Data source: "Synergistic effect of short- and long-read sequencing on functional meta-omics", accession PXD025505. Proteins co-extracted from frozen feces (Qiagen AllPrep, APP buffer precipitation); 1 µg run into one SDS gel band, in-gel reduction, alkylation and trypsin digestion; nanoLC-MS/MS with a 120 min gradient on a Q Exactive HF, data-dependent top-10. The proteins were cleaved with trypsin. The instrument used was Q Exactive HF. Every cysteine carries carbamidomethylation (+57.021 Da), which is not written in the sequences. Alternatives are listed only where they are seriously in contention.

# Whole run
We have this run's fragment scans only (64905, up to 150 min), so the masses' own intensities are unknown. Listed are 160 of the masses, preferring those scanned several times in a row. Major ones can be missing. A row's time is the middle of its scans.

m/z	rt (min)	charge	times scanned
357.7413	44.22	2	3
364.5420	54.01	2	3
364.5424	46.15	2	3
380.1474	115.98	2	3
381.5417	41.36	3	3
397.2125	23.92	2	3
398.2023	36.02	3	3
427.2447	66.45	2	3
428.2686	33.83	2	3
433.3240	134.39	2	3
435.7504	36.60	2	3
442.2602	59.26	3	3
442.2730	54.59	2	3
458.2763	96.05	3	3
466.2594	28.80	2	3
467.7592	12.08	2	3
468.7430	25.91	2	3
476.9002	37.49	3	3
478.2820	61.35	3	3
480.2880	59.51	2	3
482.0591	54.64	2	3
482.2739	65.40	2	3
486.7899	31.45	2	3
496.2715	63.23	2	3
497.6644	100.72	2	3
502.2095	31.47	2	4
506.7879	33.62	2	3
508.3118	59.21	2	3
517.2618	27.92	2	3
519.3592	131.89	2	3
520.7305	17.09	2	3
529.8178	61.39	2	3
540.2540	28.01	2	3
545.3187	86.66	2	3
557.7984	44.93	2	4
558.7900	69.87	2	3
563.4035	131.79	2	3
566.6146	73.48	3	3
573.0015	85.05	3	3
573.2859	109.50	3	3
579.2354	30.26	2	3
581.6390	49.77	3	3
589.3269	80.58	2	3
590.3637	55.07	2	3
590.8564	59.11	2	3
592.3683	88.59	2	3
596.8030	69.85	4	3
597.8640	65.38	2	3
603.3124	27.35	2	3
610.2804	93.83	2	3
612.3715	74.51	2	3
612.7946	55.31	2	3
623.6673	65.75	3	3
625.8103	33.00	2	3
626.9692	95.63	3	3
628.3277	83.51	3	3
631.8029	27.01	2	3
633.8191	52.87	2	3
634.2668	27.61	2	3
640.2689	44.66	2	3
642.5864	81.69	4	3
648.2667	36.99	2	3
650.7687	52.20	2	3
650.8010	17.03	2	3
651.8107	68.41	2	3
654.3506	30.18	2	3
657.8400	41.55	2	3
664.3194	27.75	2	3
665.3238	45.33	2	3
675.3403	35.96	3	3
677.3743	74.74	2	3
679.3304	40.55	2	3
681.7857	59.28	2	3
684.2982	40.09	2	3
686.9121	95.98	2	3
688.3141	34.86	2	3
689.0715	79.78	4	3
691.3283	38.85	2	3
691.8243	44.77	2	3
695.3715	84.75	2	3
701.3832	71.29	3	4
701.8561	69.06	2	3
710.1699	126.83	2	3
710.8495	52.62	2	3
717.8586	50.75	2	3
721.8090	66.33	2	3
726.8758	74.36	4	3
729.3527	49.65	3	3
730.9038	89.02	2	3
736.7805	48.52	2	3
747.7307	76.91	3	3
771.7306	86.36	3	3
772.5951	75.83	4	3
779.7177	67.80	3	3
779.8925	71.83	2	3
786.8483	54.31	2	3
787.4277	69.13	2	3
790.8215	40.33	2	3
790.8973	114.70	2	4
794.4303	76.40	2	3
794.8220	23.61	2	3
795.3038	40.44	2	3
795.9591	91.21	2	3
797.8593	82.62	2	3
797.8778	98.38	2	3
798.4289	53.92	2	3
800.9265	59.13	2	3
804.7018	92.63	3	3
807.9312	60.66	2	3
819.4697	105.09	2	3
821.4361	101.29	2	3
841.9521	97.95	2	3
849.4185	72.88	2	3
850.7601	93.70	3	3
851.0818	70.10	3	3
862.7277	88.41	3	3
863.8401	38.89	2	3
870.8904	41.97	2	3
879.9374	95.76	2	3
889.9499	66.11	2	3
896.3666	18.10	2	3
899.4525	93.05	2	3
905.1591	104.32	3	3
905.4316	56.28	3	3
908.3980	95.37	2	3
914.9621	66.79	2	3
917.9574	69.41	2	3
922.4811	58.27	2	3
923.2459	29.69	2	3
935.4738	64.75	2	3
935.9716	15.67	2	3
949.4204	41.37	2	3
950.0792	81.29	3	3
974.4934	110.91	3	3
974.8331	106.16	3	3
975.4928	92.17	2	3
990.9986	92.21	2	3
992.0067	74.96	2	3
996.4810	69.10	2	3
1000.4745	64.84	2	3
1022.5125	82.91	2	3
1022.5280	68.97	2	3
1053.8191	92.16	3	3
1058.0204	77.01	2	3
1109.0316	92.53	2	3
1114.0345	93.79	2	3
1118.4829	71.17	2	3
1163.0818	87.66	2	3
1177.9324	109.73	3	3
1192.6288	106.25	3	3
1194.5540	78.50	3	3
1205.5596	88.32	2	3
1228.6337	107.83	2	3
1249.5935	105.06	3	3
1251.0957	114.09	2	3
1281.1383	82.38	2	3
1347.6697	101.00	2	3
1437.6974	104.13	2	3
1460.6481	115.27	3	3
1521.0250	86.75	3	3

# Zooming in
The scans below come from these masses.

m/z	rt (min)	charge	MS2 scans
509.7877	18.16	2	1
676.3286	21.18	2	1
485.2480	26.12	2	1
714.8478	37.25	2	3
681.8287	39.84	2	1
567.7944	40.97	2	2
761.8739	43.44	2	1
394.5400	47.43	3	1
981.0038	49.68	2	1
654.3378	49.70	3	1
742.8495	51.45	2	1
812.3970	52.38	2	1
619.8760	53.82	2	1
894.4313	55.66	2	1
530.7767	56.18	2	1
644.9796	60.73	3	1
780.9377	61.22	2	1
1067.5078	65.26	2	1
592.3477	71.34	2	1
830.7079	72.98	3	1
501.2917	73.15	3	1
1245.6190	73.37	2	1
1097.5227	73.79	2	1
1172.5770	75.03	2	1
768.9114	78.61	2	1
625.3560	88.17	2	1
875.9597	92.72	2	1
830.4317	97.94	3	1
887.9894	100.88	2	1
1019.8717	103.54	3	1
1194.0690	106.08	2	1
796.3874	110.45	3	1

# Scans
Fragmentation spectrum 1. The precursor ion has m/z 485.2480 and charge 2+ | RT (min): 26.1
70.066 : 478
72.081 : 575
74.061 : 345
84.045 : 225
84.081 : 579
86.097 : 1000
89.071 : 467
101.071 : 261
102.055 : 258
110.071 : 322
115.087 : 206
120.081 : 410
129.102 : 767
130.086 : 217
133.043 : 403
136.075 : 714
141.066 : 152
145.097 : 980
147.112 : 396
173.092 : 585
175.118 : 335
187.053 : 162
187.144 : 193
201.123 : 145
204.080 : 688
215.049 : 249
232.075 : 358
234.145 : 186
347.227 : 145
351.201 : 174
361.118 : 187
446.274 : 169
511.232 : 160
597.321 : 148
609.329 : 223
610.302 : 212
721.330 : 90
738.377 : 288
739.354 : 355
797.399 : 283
Proposed peptide: TAAESYLSK
Confidence in the match: 99%
Runners-up: n/a
What each peak is:
imm L/I	86.097
a2	145.097
y1-H2O	129.102
imm Y	136.075
b2	173.092
imm K-NH3	84.081
y1	147.112
a1	74.061
y7	797.399
imm E	102.055
imm E-H2O	84.045
y1-NH3	130.086
y2	234.145
y5	597.321
y3	347.227
Probably co-isolated: ACEVCGFK/2 at m/z 485.71, with b2 232.075, y3 351.201, b3 361.118, y4 511.232, y5 610.302

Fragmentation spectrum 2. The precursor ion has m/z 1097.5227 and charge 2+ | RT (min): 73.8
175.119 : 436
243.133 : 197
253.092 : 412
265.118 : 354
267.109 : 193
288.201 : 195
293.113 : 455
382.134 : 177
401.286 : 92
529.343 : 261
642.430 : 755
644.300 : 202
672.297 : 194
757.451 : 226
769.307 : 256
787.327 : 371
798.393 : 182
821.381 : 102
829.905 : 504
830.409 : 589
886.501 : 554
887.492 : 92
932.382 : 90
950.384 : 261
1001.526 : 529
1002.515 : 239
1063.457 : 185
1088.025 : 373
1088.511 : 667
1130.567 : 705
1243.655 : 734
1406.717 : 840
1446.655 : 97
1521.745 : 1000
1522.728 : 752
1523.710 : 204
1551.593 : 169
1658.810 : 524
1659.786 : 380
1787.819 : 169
Proposed peptide: not identified

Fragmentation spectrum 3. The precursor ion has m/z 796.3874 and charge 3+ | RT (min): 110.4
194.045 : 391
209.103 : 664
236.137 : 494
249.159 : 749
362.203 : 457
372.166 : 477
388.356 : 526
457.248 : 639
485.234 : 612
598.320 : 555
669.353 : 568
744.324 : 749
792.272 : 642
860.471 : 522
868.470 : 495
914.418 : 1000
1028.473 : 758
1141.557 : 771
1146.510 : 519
Proposed peptide: EPYILATENDVLNGLGMMFMK as its M+1 isotope
Confidence in the match: 80%
Runners-up: EPYILATEN[Deamidated]DVLNGLGMMFMK (10%)
A deamidated peptide is hard to tell from a heavier isotope of the unmodified one.
What each peak is for the first candidate:
y10	1141.557
y9	1028.473
y6	744.324
b4-H2O	485.234
b5-H2O	598.320

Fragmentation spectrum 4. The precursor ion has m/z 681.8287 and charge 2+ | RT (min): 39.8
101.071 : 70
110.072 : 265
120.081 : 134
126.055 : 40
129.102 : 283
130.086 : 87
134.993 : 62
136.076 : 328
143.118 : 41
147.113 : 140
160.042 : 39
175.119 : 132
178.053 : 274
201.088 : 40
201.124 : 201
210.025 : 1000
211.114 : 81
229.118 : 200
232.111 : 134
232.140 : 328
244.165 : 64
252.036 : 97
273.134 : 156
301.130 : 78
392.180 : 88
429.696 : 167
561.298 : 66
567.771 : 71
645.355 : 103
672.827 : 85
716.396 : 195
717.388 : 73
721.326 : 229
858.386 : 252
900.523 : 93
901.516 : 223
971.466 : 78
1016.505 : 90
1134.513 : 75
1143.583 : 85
Proposed peptide: EVYLHCITDGR
Confidence in the match: 99%
Runners-up: n/a
What each peak is:
imm Y	136.076
y2	232.140
imm H	110.072
y7	858.386
y6	721.326
a2	201.124
b2	229.118
y7++	429.696
y1	175.119
b3	392.180
p-H2O++	672.827
y8	971.466
y9++	567.771
y5	561.298

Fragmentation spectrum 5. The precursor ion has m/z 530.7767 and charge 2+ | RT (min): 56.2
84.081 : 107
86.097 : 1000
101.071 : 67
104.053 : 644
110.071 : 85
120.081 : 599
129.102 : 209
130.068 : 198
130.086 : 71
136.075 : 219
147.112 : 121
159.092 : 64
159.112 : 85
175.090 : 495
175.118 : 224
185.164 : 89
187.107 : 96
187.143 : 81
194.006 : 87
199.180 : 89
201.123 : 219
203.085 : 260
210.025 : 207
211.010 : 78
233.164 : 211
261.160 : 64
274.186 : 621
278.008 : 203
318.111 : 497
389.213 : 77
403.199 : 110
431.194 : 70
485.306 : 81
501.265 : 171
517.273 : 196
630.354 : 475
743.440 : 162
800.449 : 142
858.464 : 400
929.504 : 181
Proposed peptide: MADILQDVR
Confidence in the match: 99%
Runners-up: n/a
What each peak is:
imm L/I	86.097
imm M	104.053
y2	274.186
b3	318.111
a2	175.090
y5	630.354
y7	858.464
b2	203.085
y1	175.118
y4	517.273
y8	929.504
y6	743.440
a4	403.199
y3	389.213
b4	431.194
imm Q	101.071

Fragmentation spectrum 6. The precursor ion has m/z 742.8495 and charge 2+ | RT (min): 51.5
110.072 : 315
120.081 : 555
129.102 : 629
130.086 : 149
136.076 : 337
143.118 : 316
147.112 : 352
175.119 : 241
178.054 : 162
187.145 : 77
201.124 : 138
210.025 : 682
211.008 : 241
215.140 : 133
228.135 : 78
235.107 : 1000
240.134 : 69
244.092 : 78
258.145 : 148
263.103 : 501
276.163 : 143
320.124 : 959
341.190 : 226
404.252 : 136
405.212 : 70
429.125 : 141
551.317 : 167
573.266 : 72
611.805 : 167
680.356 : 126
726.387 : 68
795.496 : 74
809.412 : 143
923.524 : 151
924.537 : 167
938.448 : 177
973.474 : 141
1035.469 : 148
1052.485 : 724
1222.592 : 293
Proposed peptide: DFGIQEDEFKEK
Confidence in the match: 99%
Runners-up: n/a
What each peak is:
a2	235.107
b3	320.124
y8	1052.485
y1-H2O	129.102
imm F	120.081
b2	263.103
y1	147.112
y10	1222.592
y10++	611.805
y4	551.317
y1-NH3	130.086
y8-NH3	1035.469
y2-H2O	258.145
y3	404.252
y5	680.356
int EFK	405.212

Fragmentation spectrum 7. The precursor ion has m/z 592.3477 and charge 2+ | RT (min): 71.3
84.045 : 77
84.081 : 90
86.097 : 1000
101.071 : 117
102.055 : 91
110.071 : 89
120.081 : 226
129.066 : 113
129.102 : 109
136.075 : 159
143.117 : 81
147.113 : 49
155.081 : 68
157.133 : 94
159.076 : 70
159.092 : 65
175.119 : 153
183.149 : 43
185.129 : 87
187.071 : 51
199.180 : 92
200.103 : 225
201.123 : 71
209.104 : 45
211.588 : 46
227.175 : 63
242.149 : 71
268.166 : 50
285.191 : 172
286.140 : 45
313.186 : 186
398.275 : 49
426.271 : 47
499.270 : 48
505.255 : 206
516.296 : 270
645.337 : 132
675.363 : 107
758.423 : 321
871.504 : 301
Proposed peptide: AGAIILEPIMR
Confidence in the match: 99%
Runners-up: n/a
What each peak is:
imm L/I	86.097
y6	758.423
y7	871.504
y4	516.296
b3	200.103
b4	313.186
a4	285.191
y1	175.119
y5	645.337
a2	101.071
b2	129.066
int AI-CO	157.133
int II-CO	199.180
imm E	102.055
int AI	185.129
imm E-H2O	84.045
int GAI	242.149
int II	227.175
a5	398.275
y4-NH3	499.270
b5	426.271

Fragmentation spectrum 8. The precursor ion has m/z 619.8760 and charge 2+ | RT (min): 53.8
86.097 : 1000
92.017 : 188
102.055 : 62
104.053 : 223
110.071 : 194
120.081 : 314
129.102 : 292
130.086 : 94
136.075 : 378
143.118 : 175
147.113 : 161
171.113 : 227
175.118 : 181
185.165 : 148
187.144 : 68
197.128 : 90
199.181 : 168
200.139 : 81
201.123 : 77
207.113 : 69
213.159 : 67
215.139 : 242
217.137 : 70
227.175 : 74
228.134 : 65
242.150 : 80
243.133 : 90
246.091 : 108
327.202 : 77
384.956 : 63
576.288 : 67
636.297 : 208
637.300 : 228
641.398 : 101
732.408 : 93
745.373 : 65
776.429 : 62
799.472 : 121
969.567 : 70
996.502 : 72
Proposed peptide: AVVGIGTPIANVK
Confidence in the match: 99%
Runners-up: n/a
What each peak is:
imm L/I	86.097
y1-H2O	129.102
b2	171.113
a2	143.118
y1	147.113
y8	799.472
y6	641.398
y1-NH3	130.086
b4	327.202
y10	969.567
int GIG	228.134

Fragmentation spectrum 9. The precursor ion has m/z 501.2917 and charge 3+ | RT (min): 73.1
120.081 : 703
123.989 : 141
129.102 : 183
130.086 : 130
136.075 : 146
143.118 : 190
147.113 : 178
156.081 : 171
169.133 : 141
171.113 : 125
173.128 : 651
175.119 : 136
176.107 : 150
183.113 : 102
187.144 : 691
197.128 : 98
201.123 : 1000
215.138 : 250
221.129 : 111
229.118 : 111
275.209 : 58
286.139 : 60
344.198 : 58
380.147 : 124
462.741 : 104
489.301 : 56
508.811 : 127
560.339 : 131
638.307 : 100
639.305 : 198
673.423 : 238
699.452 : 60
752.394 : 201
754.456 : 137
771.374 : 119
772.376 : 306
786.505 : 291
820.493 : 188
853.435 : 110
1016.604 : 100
Proposed peptide: SLGLDPVFLGIDKK
Confidence in the match: 99%
Runners-up: n/a
What each peak is:
b2	201.123
imm F	120.081
a2	173.128
y6	673.423
int LG-CO	143.118
y7	820.493
y1-H2O	129.102
y1	147.113
int PV-CO	169.133
y5	560.339
y1-NH3	130.086
y9++	508.811
int LG	171.113
int LD	229.118
b2-H2O	183.113
y9	1016.604
int PV	197.128
int GLD	286.139
int PVF	344.198
y2	275.209

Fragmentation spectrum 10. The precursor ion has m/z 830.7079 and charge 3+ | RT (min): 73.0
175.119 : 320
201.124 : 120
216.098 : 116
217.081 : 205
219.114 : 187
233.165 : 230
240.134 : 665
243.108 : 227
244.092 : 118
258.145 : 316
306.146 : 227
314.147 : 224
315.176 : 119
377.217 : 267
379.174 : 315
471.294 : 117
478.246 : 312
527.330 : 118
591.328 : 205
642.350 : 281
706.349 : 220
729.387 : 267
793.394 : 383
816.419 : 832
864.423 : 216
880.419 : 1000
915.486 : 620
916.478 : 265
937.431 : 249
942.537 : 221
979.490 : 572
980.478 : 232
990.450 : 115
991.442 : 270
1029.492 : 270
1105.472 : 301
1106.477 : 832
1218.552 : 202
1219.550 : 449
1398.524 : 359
Proposed peptide: AAANESFGYNEDEIVSSDIVGM[Oxidation]R
Confidence in the match: 90%
Runners-up: n/a
What each peak is:
y8	880.419
y8-CH4SO	816.419
y9-CH4SO	915.486
y9	979.490
y7	793.394
b13	1398.524
y1	175.119
y3	379.174
y4	478.246
y7-CH4SO	729.387
y6	706.349
y5	591.328
y3-CH4SO	315.176
y5-CH4SO	527.330

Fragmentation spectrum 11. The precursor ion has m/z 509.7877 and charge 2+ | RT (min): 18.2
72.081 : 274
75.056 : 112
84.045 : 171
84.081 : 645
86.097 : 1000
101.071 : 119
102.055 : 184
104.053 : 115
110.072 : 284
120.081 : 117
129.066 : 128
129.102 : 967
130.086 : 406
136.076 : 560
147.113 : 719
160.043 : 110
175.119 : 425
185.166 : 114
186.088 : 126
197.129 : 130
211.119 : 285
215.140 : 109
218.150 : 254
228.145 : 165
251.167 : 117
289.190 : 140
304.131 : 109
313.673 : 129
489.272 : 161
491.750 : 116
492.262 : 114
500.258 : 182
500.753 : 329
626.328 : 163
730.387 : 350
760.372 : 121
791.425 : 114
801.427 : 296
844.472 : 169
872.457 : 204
Proposed peptide: ARPLYEAAK
Confidence in the match: 98%
Runners-up: n/a
What each peak is:
imm L/I	86.097
y1-H2O	129.102
y1	147.113
imm K-NH3	84.081
imm Y	136.076
y1-NH3	130.086
b6	730.387
b7	801.427
b2-NH3	211.119
y2	218.150
b8	872.457
imm E	102.055
imm E-H2O	84.045
a8	844.472
b2	228.145
y3	289.190
y7	791.425

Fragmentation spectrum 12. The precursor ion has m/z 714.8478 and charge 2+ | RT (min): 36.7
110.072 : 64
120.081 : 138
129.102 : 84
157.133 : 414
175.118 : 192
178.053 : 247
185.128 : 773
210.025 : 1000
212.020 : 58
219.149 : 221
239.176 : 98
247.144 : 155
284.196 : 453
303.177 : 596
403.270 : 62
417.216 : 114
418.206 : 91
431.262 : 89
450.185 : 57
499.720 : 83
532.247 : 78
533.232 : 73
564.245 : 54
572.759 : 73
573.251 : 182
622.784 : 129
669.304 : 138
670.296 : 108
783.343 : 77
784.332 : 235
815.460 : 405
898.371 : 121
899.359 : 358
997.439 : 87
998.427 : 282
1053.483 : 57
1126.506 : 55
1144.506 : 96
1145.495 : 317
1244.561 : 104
Proposed peptide: ALVFVDNHDN[Deamidated]QR
Confidence in the match: 85%
Runners-up: ALVFVDN[Deamidated]HDNQR (10%)
These differ only in where the modification sits.
What each peak is for the first candidate:
b2	185.128
y2	303.177
b3	284.196
a2	157.133
y7	899.359
y9	1145.495
y8	998.427
y6	784.332
int VF-CO	219.149
y1	175.118
y9++	573.251
int VF	247.144
imm F	120.081
y10++	622.784
y5	670.296
y10	1244.561
y3	418.206
b4	431.262
y8++	499.720
y4	533.232
imm H	110.072
a4	403.270
y7++	450.185
b10	1126.506
y9-H2O++	564.245

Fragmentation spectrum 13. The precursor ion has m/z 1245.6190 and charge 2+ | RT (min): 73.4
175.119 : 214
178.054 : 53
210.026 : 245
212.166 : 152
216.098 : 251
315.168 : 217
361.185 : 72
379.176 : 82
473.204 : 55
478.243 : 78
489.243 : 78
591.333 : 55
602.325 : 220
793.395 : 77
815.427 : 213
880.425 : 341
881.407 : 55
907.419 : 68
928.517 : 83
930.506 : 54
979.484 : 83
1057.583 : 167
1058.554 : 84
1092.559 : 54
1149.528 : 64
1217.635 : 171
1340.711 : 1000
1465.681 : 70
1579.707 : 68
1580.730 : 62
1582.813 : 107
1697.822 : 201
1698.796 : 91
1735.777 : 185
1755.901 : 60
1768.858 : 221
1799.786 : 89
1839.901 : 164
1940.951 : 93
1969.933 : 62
Proposed peptide: SQVFSTAADNQPSVEINVLQGER as its M+1 isotope
Confidence in the match: 99%
Runners-up: n/a
What each peak is:
y12	1340.711
b2	216.098
y16	1768.858
y5	602.325
b3	315.168
y1	175.119
y7	815.427
y15	1697.822
y9	1057.583
y17	1839.901
y14	1582.813
y18	1940.951
y8	928.517
y4	489.243
y3	361.185
b9	907.419
b11	1149.528

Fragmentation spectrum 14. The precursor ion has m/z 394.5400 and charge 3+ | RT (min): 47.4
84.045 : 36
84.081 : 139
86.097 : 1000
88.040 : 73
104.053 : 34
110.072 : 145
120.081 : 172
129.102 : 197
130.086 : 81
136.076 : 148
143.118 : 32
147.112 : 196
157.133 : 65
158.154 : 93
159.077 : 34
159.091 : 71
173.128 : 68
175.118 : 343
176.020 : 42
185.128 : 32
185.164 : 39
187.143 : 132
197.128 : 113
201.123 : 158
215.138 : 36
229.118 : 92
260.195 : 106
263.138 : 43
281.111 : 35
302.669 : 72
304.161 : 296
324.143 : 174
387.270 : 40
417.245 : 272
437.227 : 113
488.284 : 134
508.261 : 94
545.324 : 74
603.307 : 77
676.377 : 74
Proposed peptide: WHIAADALER
Confidence in the match: 99%
Runners-up: n/a
What each peak is:
imm L/I	86.097
y1	175.118
y2	304.161
y3	417.245
b2	324.143
imm H	110.072
y4	488.284
b3	437.227
b4	508.261
y5	603.307
imm D	88.040
imm W	159.091
int IA-CO	157.133
imm E-H2O	84.045
int IA	185.128

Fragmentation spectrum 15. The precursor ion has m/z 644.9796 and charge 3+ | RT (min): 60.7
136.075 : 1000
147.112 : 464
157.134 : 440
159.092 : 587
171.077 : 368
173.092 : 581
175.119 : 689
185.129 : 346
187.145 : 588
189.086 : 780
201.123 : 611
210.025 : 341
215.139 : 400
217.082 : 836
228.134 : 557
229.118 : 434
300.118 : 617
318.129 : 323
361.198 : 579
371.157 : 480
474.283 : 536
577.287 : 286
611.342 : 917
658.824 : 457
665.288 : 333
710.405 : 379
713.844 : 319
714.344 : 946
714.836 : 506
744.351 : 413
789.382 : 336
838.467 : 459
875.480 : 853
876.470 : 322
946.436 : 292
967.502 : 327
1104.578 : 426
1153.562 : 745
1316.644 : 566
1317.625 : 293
Proposed peptide: SETAVQYGEEQVHIWR as its M+1 isotope
Confidence in the match: 98%
Runners-up: n/a
What each peak is:
imm Y	136.075
y11-NH3++	714.344
y4	611.342
b2	217.082
a2	189.086
y9	1153.562
y1	175.119
b3-H2O	300.118
imm W	159.092
int TA	173.092
y2	361.198
y10	1316.644
int VQ	228.134
y3	474.283
b4-H2O	371.157
y6	838.467
y10++	658.824
y5	710.405
y7	967.502
b3	318.129
y11-H2O++	713.844
y9++	577.287

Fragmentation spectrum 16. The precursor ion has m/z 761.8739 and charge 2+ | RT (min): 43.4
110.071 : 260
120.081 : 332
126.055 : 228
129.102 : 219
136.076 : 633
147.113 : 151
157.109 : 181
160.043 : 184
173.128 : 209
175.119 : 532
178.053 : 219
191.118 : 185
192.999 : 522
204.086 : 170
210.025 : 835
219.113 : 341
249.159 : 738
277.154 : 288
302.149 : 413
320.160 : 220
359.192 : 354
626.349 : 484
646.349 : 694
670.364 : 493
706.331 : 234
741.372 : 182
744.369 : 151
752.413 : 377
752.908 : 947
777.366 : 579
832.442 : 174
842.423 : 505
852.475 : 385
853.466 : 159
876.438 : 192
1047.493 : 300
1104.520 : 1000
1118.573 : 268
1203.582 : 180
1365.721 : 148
Proposed peptide: FATVGGNVATNAGGMR
Confidence in the match: 99%
Runners-up: n/a
What each peak is:
y12	1104.520
y8	777.366
y1	175.119
b3-H2O	302.149
b2	219.113
imm F	120.081
y11	1047.493
y7	706.331
b3	320.160
y9	876.438
a2	191.118
y1-H2O	157.109
y13	1203.582

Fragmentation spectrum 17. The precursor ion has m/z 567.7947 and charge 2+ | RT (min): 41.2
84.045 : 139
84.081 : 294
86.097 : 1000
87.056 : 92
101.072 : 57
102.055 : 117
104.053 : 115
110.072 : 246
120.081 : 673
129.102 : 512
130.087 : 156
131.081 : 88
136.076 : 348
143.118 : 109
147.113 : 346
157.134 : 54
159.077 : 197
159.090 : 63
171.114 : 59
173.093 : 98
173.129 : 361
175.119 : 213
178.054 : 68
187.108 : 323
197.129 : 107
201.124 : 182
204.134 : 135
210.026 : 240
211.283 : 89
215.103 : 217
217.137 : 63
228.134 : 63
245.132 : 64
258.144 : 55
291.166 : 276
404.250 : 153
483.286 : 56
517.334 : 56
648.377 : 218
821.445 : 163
Proposed peptide: TGDNVMIISGK
Confidence in the match: 99%
Runners-up: n/a
What each peak is:
imm L/I	86.097
y1-H2O	129.102
y1	147.113
y2-NH3	187.108
imm K-NH3	84.081
y3	291.166
y6	648.377
b2	159.077
y1-NH3	130.087
y4	404.250
y2	204.134
imm M	104.053
imm N	87.056
a2	131.081
y5	517.334
int ISG	258.144

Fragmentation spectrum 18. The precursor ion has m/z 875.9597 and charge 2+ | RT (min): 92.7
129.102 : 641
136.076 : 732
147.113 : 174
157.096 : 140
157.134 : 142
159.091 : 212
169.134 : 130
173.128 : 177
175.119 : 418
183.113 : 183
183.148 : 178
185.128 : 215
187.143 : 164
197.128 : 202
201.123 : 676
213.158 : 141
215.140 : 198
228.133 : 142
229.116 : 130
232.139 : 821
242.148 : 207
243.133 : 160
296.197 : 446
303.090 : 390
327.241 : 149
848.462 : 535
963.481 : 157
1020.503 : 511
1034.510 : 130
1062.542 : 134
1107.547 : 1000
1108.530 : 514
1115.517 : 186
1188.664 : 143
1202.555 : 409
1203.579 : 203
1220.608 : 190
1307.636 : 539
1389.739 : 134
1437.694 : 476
Proposed peptide: VTIESLSGDLQLFDGR as its M+1 isotope
Confidence in the match: 99%
Runners-up: n/a
What each peak is:
y10	1107.547
y2	232.139
b2	201.123
y12	1307.636
y7	848.462
y9	1020.503
b3-H2O	296.197
y1	175.119
int LQ	242.148
y11-NH3	1203.579
int TI-H2O	197.128
int TI	215.140
y11	1220.608
b2-H2O	183.113
a2	173.128
int TI-CO	187.143
int IE	243.133
y8	963.481
int DL	229.116

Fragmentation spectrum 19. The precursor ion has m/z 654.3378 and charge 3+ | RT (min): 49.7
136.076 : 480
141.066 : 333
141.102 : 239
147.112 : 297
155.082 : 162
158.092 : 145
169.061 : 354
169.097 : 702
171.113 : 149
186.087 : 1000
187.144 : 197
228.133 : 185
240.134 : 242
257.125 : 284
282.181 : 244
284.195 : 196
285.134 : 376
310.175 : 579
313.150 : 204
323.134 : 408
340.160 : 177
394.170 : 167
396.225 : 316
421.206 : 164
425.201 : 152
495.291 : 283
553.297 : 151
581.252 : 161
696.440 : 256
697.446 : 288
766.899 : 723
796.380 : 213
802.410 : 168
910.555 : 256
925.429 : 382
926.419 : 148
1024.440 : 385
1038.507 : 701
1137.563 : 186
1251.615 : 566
Proposed peptide: ANATAPAINVIENEKDYK
Confidence in the match: 99%
Runners-up: n/a
What each peak is:
b2	186.087
y13++	766.899
int AP	169.097
y8	1038.507
y2	310.175
y10	1251.615
imm Y	136.076
y7	925.429
b2-NH3	169.061
int PAIN	396.225
y1	147.112
b3	257.125
int PAINV	495.291
int PAI	282.181
int APA	240.134
int AP-CO	141.102
y6	796.380
y9	1137.563
int IN	228.133
b4-H2O	340.160
y14++	802.410
y3	425.201
y4	553.297
a2	158.092

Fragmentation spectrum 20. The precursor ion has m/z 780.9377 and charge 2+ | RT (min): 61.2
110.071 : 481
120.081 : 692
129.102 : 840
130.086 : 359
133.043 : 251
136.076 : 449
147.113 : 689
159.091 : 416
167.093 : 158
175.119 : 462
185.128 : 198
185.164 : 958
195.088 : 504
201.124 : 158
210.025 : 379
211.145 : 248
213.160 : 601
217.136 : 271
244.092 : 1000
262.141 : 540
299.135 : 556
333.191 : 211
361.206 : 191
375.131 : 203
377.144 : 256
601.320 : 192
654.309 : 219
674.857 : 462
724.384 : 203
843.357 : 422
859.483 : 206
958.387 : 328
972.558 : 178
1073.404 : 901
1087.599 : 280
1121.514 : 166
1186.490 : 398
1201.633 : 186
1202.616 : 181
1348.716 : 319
Proposed peptide: IVFNDIKQELVDK
Confidence in the match: 99%
Runners-up: n/a
What each peak is:
a2	185.164
y1-H2O	129.102
imm F	120.081
y1	147.113
b2	213.160
y2	262.141
y11++	674.857
y1-NH3	130.086
y11	1348.716
b9	1087.599
int FND	377.144
y7	859.483
y12++	724.384
y10++	601.320
y3	361.206
y10	1201.633
y8	972.558

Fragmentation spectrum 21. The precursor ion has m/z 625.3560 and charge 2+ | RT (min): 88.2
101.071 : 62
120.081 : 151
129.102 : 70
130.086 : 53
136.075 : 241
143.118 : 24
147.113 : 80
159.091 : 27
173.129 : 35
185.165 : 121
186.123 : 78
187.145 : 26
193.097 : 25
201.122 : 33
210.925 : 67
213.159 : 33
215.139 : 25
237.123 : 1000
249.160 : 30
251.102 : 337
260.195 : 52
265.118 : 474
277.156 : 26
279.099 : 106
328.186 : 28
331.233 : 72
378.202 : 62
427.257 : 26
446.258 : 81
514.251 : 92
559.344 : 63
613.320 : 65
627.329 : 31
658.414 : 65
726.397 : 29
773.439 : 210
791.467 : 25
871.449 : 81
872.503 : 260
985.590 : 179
Proposed peptide: TYIVDVIDAIK
Confidence in the match: 99%
Runners-up: n/a
What each peak is:
a2	237.123
b2	265.118
y8	872.503
imm Y	136.075
y7	773.439
y9	985.590
int IV-CO	185.165
y4	446.258
y1	147.113
y3	331.233
y1-H2O	129.102
y6	658.414
y5	559.344
b3	378.202
y1-NH3	130.086
y2	260.195
int IV	213.159
int YI-CO	249.160
int IVD	328.186
int IVDV	427.257
int YI	277.156

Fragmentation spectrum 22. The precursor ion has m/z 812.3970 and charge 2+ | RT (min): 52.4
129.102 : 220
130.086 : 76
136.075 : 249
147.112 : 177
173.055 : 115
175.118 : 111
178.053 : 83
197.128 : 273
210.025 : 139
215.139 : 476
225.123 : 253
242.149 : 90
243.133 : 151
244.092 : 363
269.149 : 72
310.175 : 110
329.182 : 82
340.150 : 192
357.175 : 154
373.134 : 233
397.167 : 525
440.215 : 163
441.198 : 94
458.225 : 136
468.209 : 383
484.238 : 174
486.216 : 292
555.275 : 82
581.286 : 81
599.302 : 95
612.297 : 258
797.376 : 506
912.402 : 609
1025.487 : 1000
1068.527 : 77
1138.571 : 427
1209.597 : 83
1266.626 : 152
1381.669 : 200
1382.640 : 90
Proposed peptide: ELDGAIIDGQGASSYK
Confidence in the match: 99%
Runners-up: n/a
What each peak is:
y10	1025.487
y9	912.402
b4-H2O	397.167
y8	797.376
a2	215.139
y11	1138.571
b5-H2O	468.209
int DGA	244.092
b5	486.216
y6	612.297
b2-H2O	225.123
imm Y	136.075
y1-H2O	129.102
b3-H2O	340.150
y1	147.112
y4	484.238
int LDGA	357.175
y13	1266.626
b2	243.133
a5	458.225
int DG	173.055
y2	310.175
b6	599.302
int GAI	242.149
y12	1209.597
y5	555.275
b6-H2O	581.286
y1-NH3	130.086

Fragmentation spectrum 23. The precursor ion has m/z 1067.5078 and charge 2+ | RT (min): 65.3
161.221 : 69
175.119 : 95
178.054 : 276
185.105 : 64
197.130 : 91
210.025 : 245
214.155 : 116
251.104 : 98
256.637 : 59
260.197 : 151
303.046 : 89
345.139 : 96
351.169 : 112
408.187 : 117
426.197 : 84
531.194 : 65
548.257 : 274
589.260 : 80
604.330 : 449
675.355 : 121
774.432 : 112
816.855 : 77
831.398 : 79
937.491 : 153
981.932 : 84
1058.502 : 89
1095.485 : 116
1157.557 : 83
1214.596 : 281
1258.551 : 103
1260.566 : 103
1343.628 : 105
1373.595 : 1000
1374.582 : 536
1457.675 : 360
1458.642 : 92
Proposed peptide: QLGSGYANEGGYYGITQDIK
Confidence in the match: 90%
Runners-up: n/a
What each peak is:
y5	604.330
y13	1457.675
y11	1214.596
y8	937.491
y2	260.197
a2	214.155
y7	774.432
y12	1343.628
int TQD	345.139
p-H2O++	1058.502
b5-NH3	426.197
y10	1157.557
b6-NH3	589.260

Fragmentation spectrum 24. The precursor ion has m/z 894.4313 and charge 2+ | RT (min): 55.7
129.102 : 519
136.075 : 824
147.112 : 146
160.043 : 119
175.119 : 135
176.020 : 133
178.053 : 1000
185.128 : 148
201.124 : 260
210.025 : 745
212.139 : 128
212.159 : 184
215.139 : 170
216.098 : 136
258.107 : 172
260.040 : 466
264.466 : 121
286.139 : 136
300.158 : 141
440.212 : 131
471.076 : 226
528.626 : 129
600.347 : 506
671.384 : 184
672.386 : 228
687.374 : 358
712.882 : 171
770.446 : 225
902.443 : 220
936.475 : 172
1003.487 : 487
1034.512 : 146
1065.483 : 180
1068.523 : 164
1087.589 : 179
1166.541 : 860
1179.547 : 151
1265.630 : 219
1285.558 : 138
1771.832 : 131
Proposed peptide: GEAYTVYTNTPVGGAMR as its M+1 isotope
Confidence in the match: 85%
Runners-up: n/a
What each peak is:
y11	1166.541
imm Y	136.075
y10	1003.487
y7	687.374
y9	902.443
y12	1265.630
b3	258.107
b11-H2O	1179.547
y1	175.119

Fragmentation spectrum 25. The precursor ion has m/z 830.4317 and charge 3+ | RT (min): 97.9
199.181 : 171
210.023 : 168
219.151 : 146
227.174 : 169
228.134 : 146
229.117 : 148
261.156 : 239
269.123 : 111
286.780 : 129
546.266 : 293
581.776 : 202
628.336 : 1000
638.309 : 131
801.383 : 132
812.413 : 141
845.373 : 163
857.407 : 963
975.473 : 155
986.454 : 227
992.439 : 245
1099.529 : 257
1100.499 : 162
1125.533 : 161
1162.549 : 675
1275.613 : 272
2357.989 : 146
Proposed peptide: KAAAMEGADFVALILEGGDPNGVNK as its M+2 isotope
Confidence in the match: 90%
Runners-up: n/a
What each peak is:
y6	628.336
y9	857.407
b12	1162.549
b11++	546.266
b13	1275.613
y11	1099.529
b10	992.439
y2	261.156
y10	986.454
b12++	581.776
int LI-CO	199.181
int LI	227.174
b9	845.373
b13++	638.309
int PNG	269.123

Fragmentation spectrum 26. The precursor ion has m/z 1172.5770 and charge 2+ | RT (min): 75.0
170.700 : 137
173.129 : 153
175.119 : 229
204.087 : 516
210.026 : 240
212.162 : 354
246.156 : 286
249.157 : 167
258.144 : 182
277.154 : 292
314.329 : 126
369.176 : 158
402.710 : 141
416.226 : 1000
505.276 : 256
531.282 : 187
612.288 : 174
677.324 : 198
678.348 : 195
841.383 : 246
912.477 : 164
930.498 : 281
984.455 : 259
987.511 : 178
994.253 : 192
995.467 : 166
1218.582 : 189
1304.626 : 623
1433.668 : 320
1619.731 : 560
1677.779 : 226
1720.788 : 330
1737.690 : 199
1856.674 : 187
Proposed peptide: LANPDLTWETSEQTNIGIDAR
Confidence in the match: 90%
Runners-up: n/a
What each peak is:
y12	1304.626
y14	1619.731
y15	1720.788
y13	1433.668
y2	246.156
y1	175.119
y5	531.282
y9	987.511

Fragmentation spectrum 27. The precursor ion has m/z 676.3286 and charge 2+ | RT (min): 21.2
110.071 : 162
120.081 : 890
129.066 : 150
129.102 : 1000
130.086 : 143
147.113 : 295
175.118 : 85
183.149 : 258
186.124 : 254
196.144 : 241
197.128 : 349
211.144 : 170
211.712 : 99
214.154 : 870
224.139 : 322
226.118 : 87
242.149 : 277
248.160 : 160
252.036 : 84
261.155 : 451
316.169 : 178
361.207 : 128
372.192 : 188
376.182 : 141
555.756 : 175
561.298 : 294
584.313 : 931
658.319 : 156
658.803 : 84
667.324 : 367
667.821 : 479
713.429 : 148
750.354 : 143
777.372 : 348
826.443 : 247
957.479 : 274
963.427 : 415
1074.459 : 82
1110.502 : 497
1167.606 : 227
Proposed peptide: QLFGESEGKDNK
Confidence in the match: 99%
Runners-up: n/a
What each peak is:
y1-H2O	129.102
imm F	120.081
a2	214.154
y10	1110.502
p-H2O++ iso1	667.821
y2	261.155
y9	963.427
p-H2O++	667.324
y7	777.372
b2-H2O	224.139
y1	147.113
y5	561.298
b2	242.149
int GK	186.124
b3-NH3	372.192
y10++	555.756
y1-NH3	130.086
y3	376.182

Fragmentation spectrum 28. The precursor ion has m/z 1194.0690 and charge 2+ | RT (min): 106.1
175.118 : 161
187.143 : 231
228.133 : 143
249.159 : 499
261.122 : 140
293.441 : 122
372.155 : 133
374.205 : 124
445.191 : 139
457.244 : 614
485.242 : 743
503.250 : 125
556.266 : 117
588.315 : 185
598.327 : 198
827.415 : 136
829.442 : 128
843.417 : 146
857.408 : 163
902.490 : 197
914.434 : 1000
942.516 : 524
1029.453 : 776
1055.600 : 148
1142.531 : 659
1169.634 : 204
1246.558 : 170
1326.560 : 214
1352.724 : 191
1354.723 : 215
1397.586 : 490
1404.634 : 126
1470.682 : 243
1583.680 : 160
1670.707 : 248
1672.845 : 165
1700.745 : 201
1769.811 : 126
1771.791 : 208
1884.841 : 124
Proposed peptide: EPYILATENDVLN[Deamidated]GLGMMFMK
Confidence in the match: 90%
Runners-up: n/a
What each peak is:
y8	914.434
y9	1029.453
b4-H2O	485.242
y10	1142.531
y13	1470.682
y16	1771.791
y15	1700.745
b5-H2O	598.327
y7	857.408
int GLG	228.133
y2-NH3	261.122
b3-H2O	372.155
b4	503.250
int PYI	374.205
y4	556.266

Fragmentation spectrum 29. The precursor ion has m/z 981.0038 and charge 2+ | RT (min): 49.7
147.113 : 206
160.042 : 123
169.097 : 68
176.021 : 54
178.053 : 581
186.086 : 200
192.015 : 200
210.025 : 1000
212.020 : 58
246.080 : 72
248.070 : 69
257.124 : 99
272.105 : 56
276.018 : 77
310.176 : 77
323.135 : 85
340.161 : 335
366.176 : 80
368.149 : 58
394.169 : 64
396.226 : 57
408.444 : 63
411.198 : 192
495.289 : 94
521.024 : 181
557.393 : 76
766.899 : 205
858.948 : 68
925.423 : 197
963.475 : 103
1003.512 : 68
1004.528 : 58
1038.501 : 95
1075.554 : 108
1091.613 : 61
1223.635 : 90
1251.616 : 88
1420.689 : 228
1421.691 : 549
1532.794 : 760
Same neutral mass as scan 19, in a different charge state and at about the same time. Recurring here: scan 19's b2, b3, y1, y2, y7, y8, y10 and y13++.
Proposed peptide: ANATAPAINVIENEKDYK
Confidence in the match: 90%
Runners-up: n/a
What each peak is:
y13	1532.794
b4-H2O	340.161
y1	147.113
y13++	766.899
b2	186.086
y7	925.423
b5-H2O	411.198
b3	257.124
y8	1038.501
int PAINV	495.289
y10	1251.616
y2	310.176
int PAIN	396.226

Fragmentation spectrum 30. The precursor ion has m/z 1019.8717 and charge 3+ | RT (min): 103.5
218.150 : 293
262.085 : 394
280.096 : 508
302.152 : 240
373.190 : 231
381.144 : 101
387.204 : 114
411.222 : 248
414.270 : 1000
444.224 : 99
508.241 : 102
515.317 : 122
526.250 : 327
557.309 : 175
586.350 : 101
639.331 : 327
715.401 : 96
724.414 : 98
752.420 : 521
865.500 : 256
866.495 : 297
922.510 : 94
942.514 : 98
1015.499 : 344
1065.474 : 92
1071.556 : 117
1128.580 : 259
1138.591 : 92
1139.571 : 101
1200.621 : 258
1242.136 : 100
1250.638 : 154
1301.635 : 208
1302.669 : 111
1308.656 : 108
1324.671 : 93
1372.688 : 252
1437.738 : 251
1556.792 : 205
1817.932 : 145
Proposed peptide: MAVALAPEDVDKFIAIATEENLEATPVAK as its M+1 isotope
Confidence in the match: 98%
Runners-up: n/a
What each peak is:
y4	414.270
y2	218.150
y21-H2O++	1128.580
y11	1200.621
y13	1372.688
int LAPE	411.222
b3	302.152
b4	373.190
y12	1301.635
y15	1556.792
b6	557.309
y23++	1250.638
y5	515.317
y10	1071.556
y6	586.350
y23-NH3++	1242.136
y9	942.514
y7	715.401

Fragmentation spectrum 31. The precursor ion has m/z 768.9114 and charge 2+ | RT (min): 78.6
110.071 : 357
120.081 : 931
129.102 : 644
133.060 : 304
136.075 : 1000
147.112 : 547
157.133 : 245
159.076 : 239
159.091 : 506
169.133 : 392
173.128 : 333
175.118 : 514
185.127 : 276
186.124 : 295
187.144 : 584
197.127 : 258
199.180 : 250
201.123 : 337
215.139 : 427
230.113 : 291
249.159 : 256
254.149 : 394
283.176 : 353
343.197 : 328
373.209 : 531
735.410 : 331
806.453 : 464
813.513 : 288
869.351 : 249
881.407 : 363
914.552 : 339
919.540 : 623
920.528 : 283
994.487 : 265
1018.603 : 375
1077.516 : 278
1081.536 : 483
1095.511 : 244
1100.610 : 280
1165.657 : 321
Proposed peptide: LTGAISLNPNFFDK
Confidence in the match: 90%
Runners-up: n/a
What each peak is:
imm F	120.081
y1-H2O	129.102
a2	187.144
y1	147.112
y9	1081.536
b2	215.139
b3-H2O	254.149
y7	881.407
b4	343.197
int TGA	230.113
y8	994.487
b2-H2O	197.127

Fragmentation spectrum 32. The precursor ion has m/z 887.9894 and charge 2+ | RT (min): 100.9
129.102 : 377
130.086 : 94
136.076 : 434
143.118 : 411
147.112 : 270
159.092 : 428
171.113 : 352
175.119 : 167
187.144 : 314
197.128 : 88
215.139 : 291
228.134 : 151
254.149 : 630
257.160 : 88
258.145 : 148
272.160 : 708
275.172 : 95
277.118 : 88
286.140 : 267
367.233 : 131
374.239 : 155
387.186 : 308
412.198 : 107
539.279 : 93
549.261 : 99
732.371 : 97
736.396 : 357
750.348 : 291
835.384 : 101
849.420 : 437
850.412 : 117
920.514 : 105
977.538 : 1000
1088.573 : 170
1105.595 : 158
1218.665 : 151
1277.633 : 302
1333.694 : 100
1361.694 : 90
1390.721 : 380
Proposed peptide: GITLGDLQGALNTFVQK
Confidence in the match: 99%
Runners-up: n/a
What each peak is:
y9	977.538
b3	272.160
b3-H2O	254.149
a2	143.118
y13	1390.721
y1-H2O	129.102
y6	736.396
b2	171.113
int IT-CO	187.144
int TLGD	387.186
int IT	215.139
y1	147.112
int LGD	286.140
y10-NH3	1088.573
y10	1105.595
y3	374.239
y11	1218.665
int LN	228.134
y2-NH3	258.145
b4-H2O	367.233
y8	920.514
y12	1333.694
y2	275.172
y1-NH3	130.086
b6-H2O	539.279
int IT-H2O	197.128
y2-H2O	257.160

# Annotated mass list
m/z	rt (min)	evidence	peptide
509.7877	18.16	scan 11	ARPLYEAAK
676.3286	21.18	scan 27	QLFGESEGKDNK
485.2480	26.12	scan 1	TAAESYLSK
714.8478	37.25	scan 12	ALVFVDNHDN[Deamidated]QR (site uncertain)
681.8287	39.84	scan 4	EVYLHCITDGR
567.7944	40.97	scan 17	TGDNVMIISGK
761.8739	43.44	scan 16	FATVGGNVATNAGGMR
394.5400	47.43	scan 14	WHIAADALER
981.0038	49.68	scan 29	ANATAPAINVIENEKDYK
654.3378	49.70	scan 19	ANATAPAINVIENEKDYK
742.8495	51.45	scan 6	DFGIQEDEFKEK
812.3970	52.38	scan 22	ELDGAIIDGQGASSYK
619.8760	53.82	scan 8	AVVGIGTPIANVK
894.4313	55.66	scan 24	GEAYTVYTNTPVGGAMR as its M+1 isotope
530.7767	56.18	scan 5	MADILQDVR
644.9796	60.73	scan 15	SETAVQYGEEQVHIWR as its M+1 isotope
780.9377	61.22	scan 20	IVFNDIKQELVDK
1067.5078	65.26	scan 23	QLGSGYANEGGYYGITQDIK
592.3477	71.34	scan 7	AGAIILEPIMR
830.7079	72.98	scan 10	AAANESFGYNEDEIVSSDIVGM[Oxidation]R
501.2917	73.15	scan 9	SLGLDPVFLGIDKK
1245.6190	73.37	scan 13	SQVFSTAADNQPSVEINVLQGER as its M+1 isotope
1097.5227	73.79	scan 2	unassigned
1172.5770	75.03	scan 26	LANPDLTWETSEQTNIGIDAR
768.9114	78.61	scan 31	LTGAISLNPNFFDK
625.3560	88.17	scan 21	TYIVDVIDAIK
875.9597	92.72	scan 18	VTIESLSGDLQLFDGR as its M+1 isotope
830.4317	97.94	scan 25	KAAAMEGADFVALILEGGDPNGVNK as its M+2 isotope
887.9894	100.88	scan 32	GITLGDLQGALNTFVQK
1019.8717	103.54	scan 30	MAVALAPEDVDKFIAIATEENLEATPVAK as its M+1 isotope
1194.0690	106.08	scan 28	EPYILATENDVLN[Deamidated]GLGMMFMK
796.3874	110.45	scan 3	EPYILATENDVLNGLGMMFMK as its M+1 isotope (uncertain)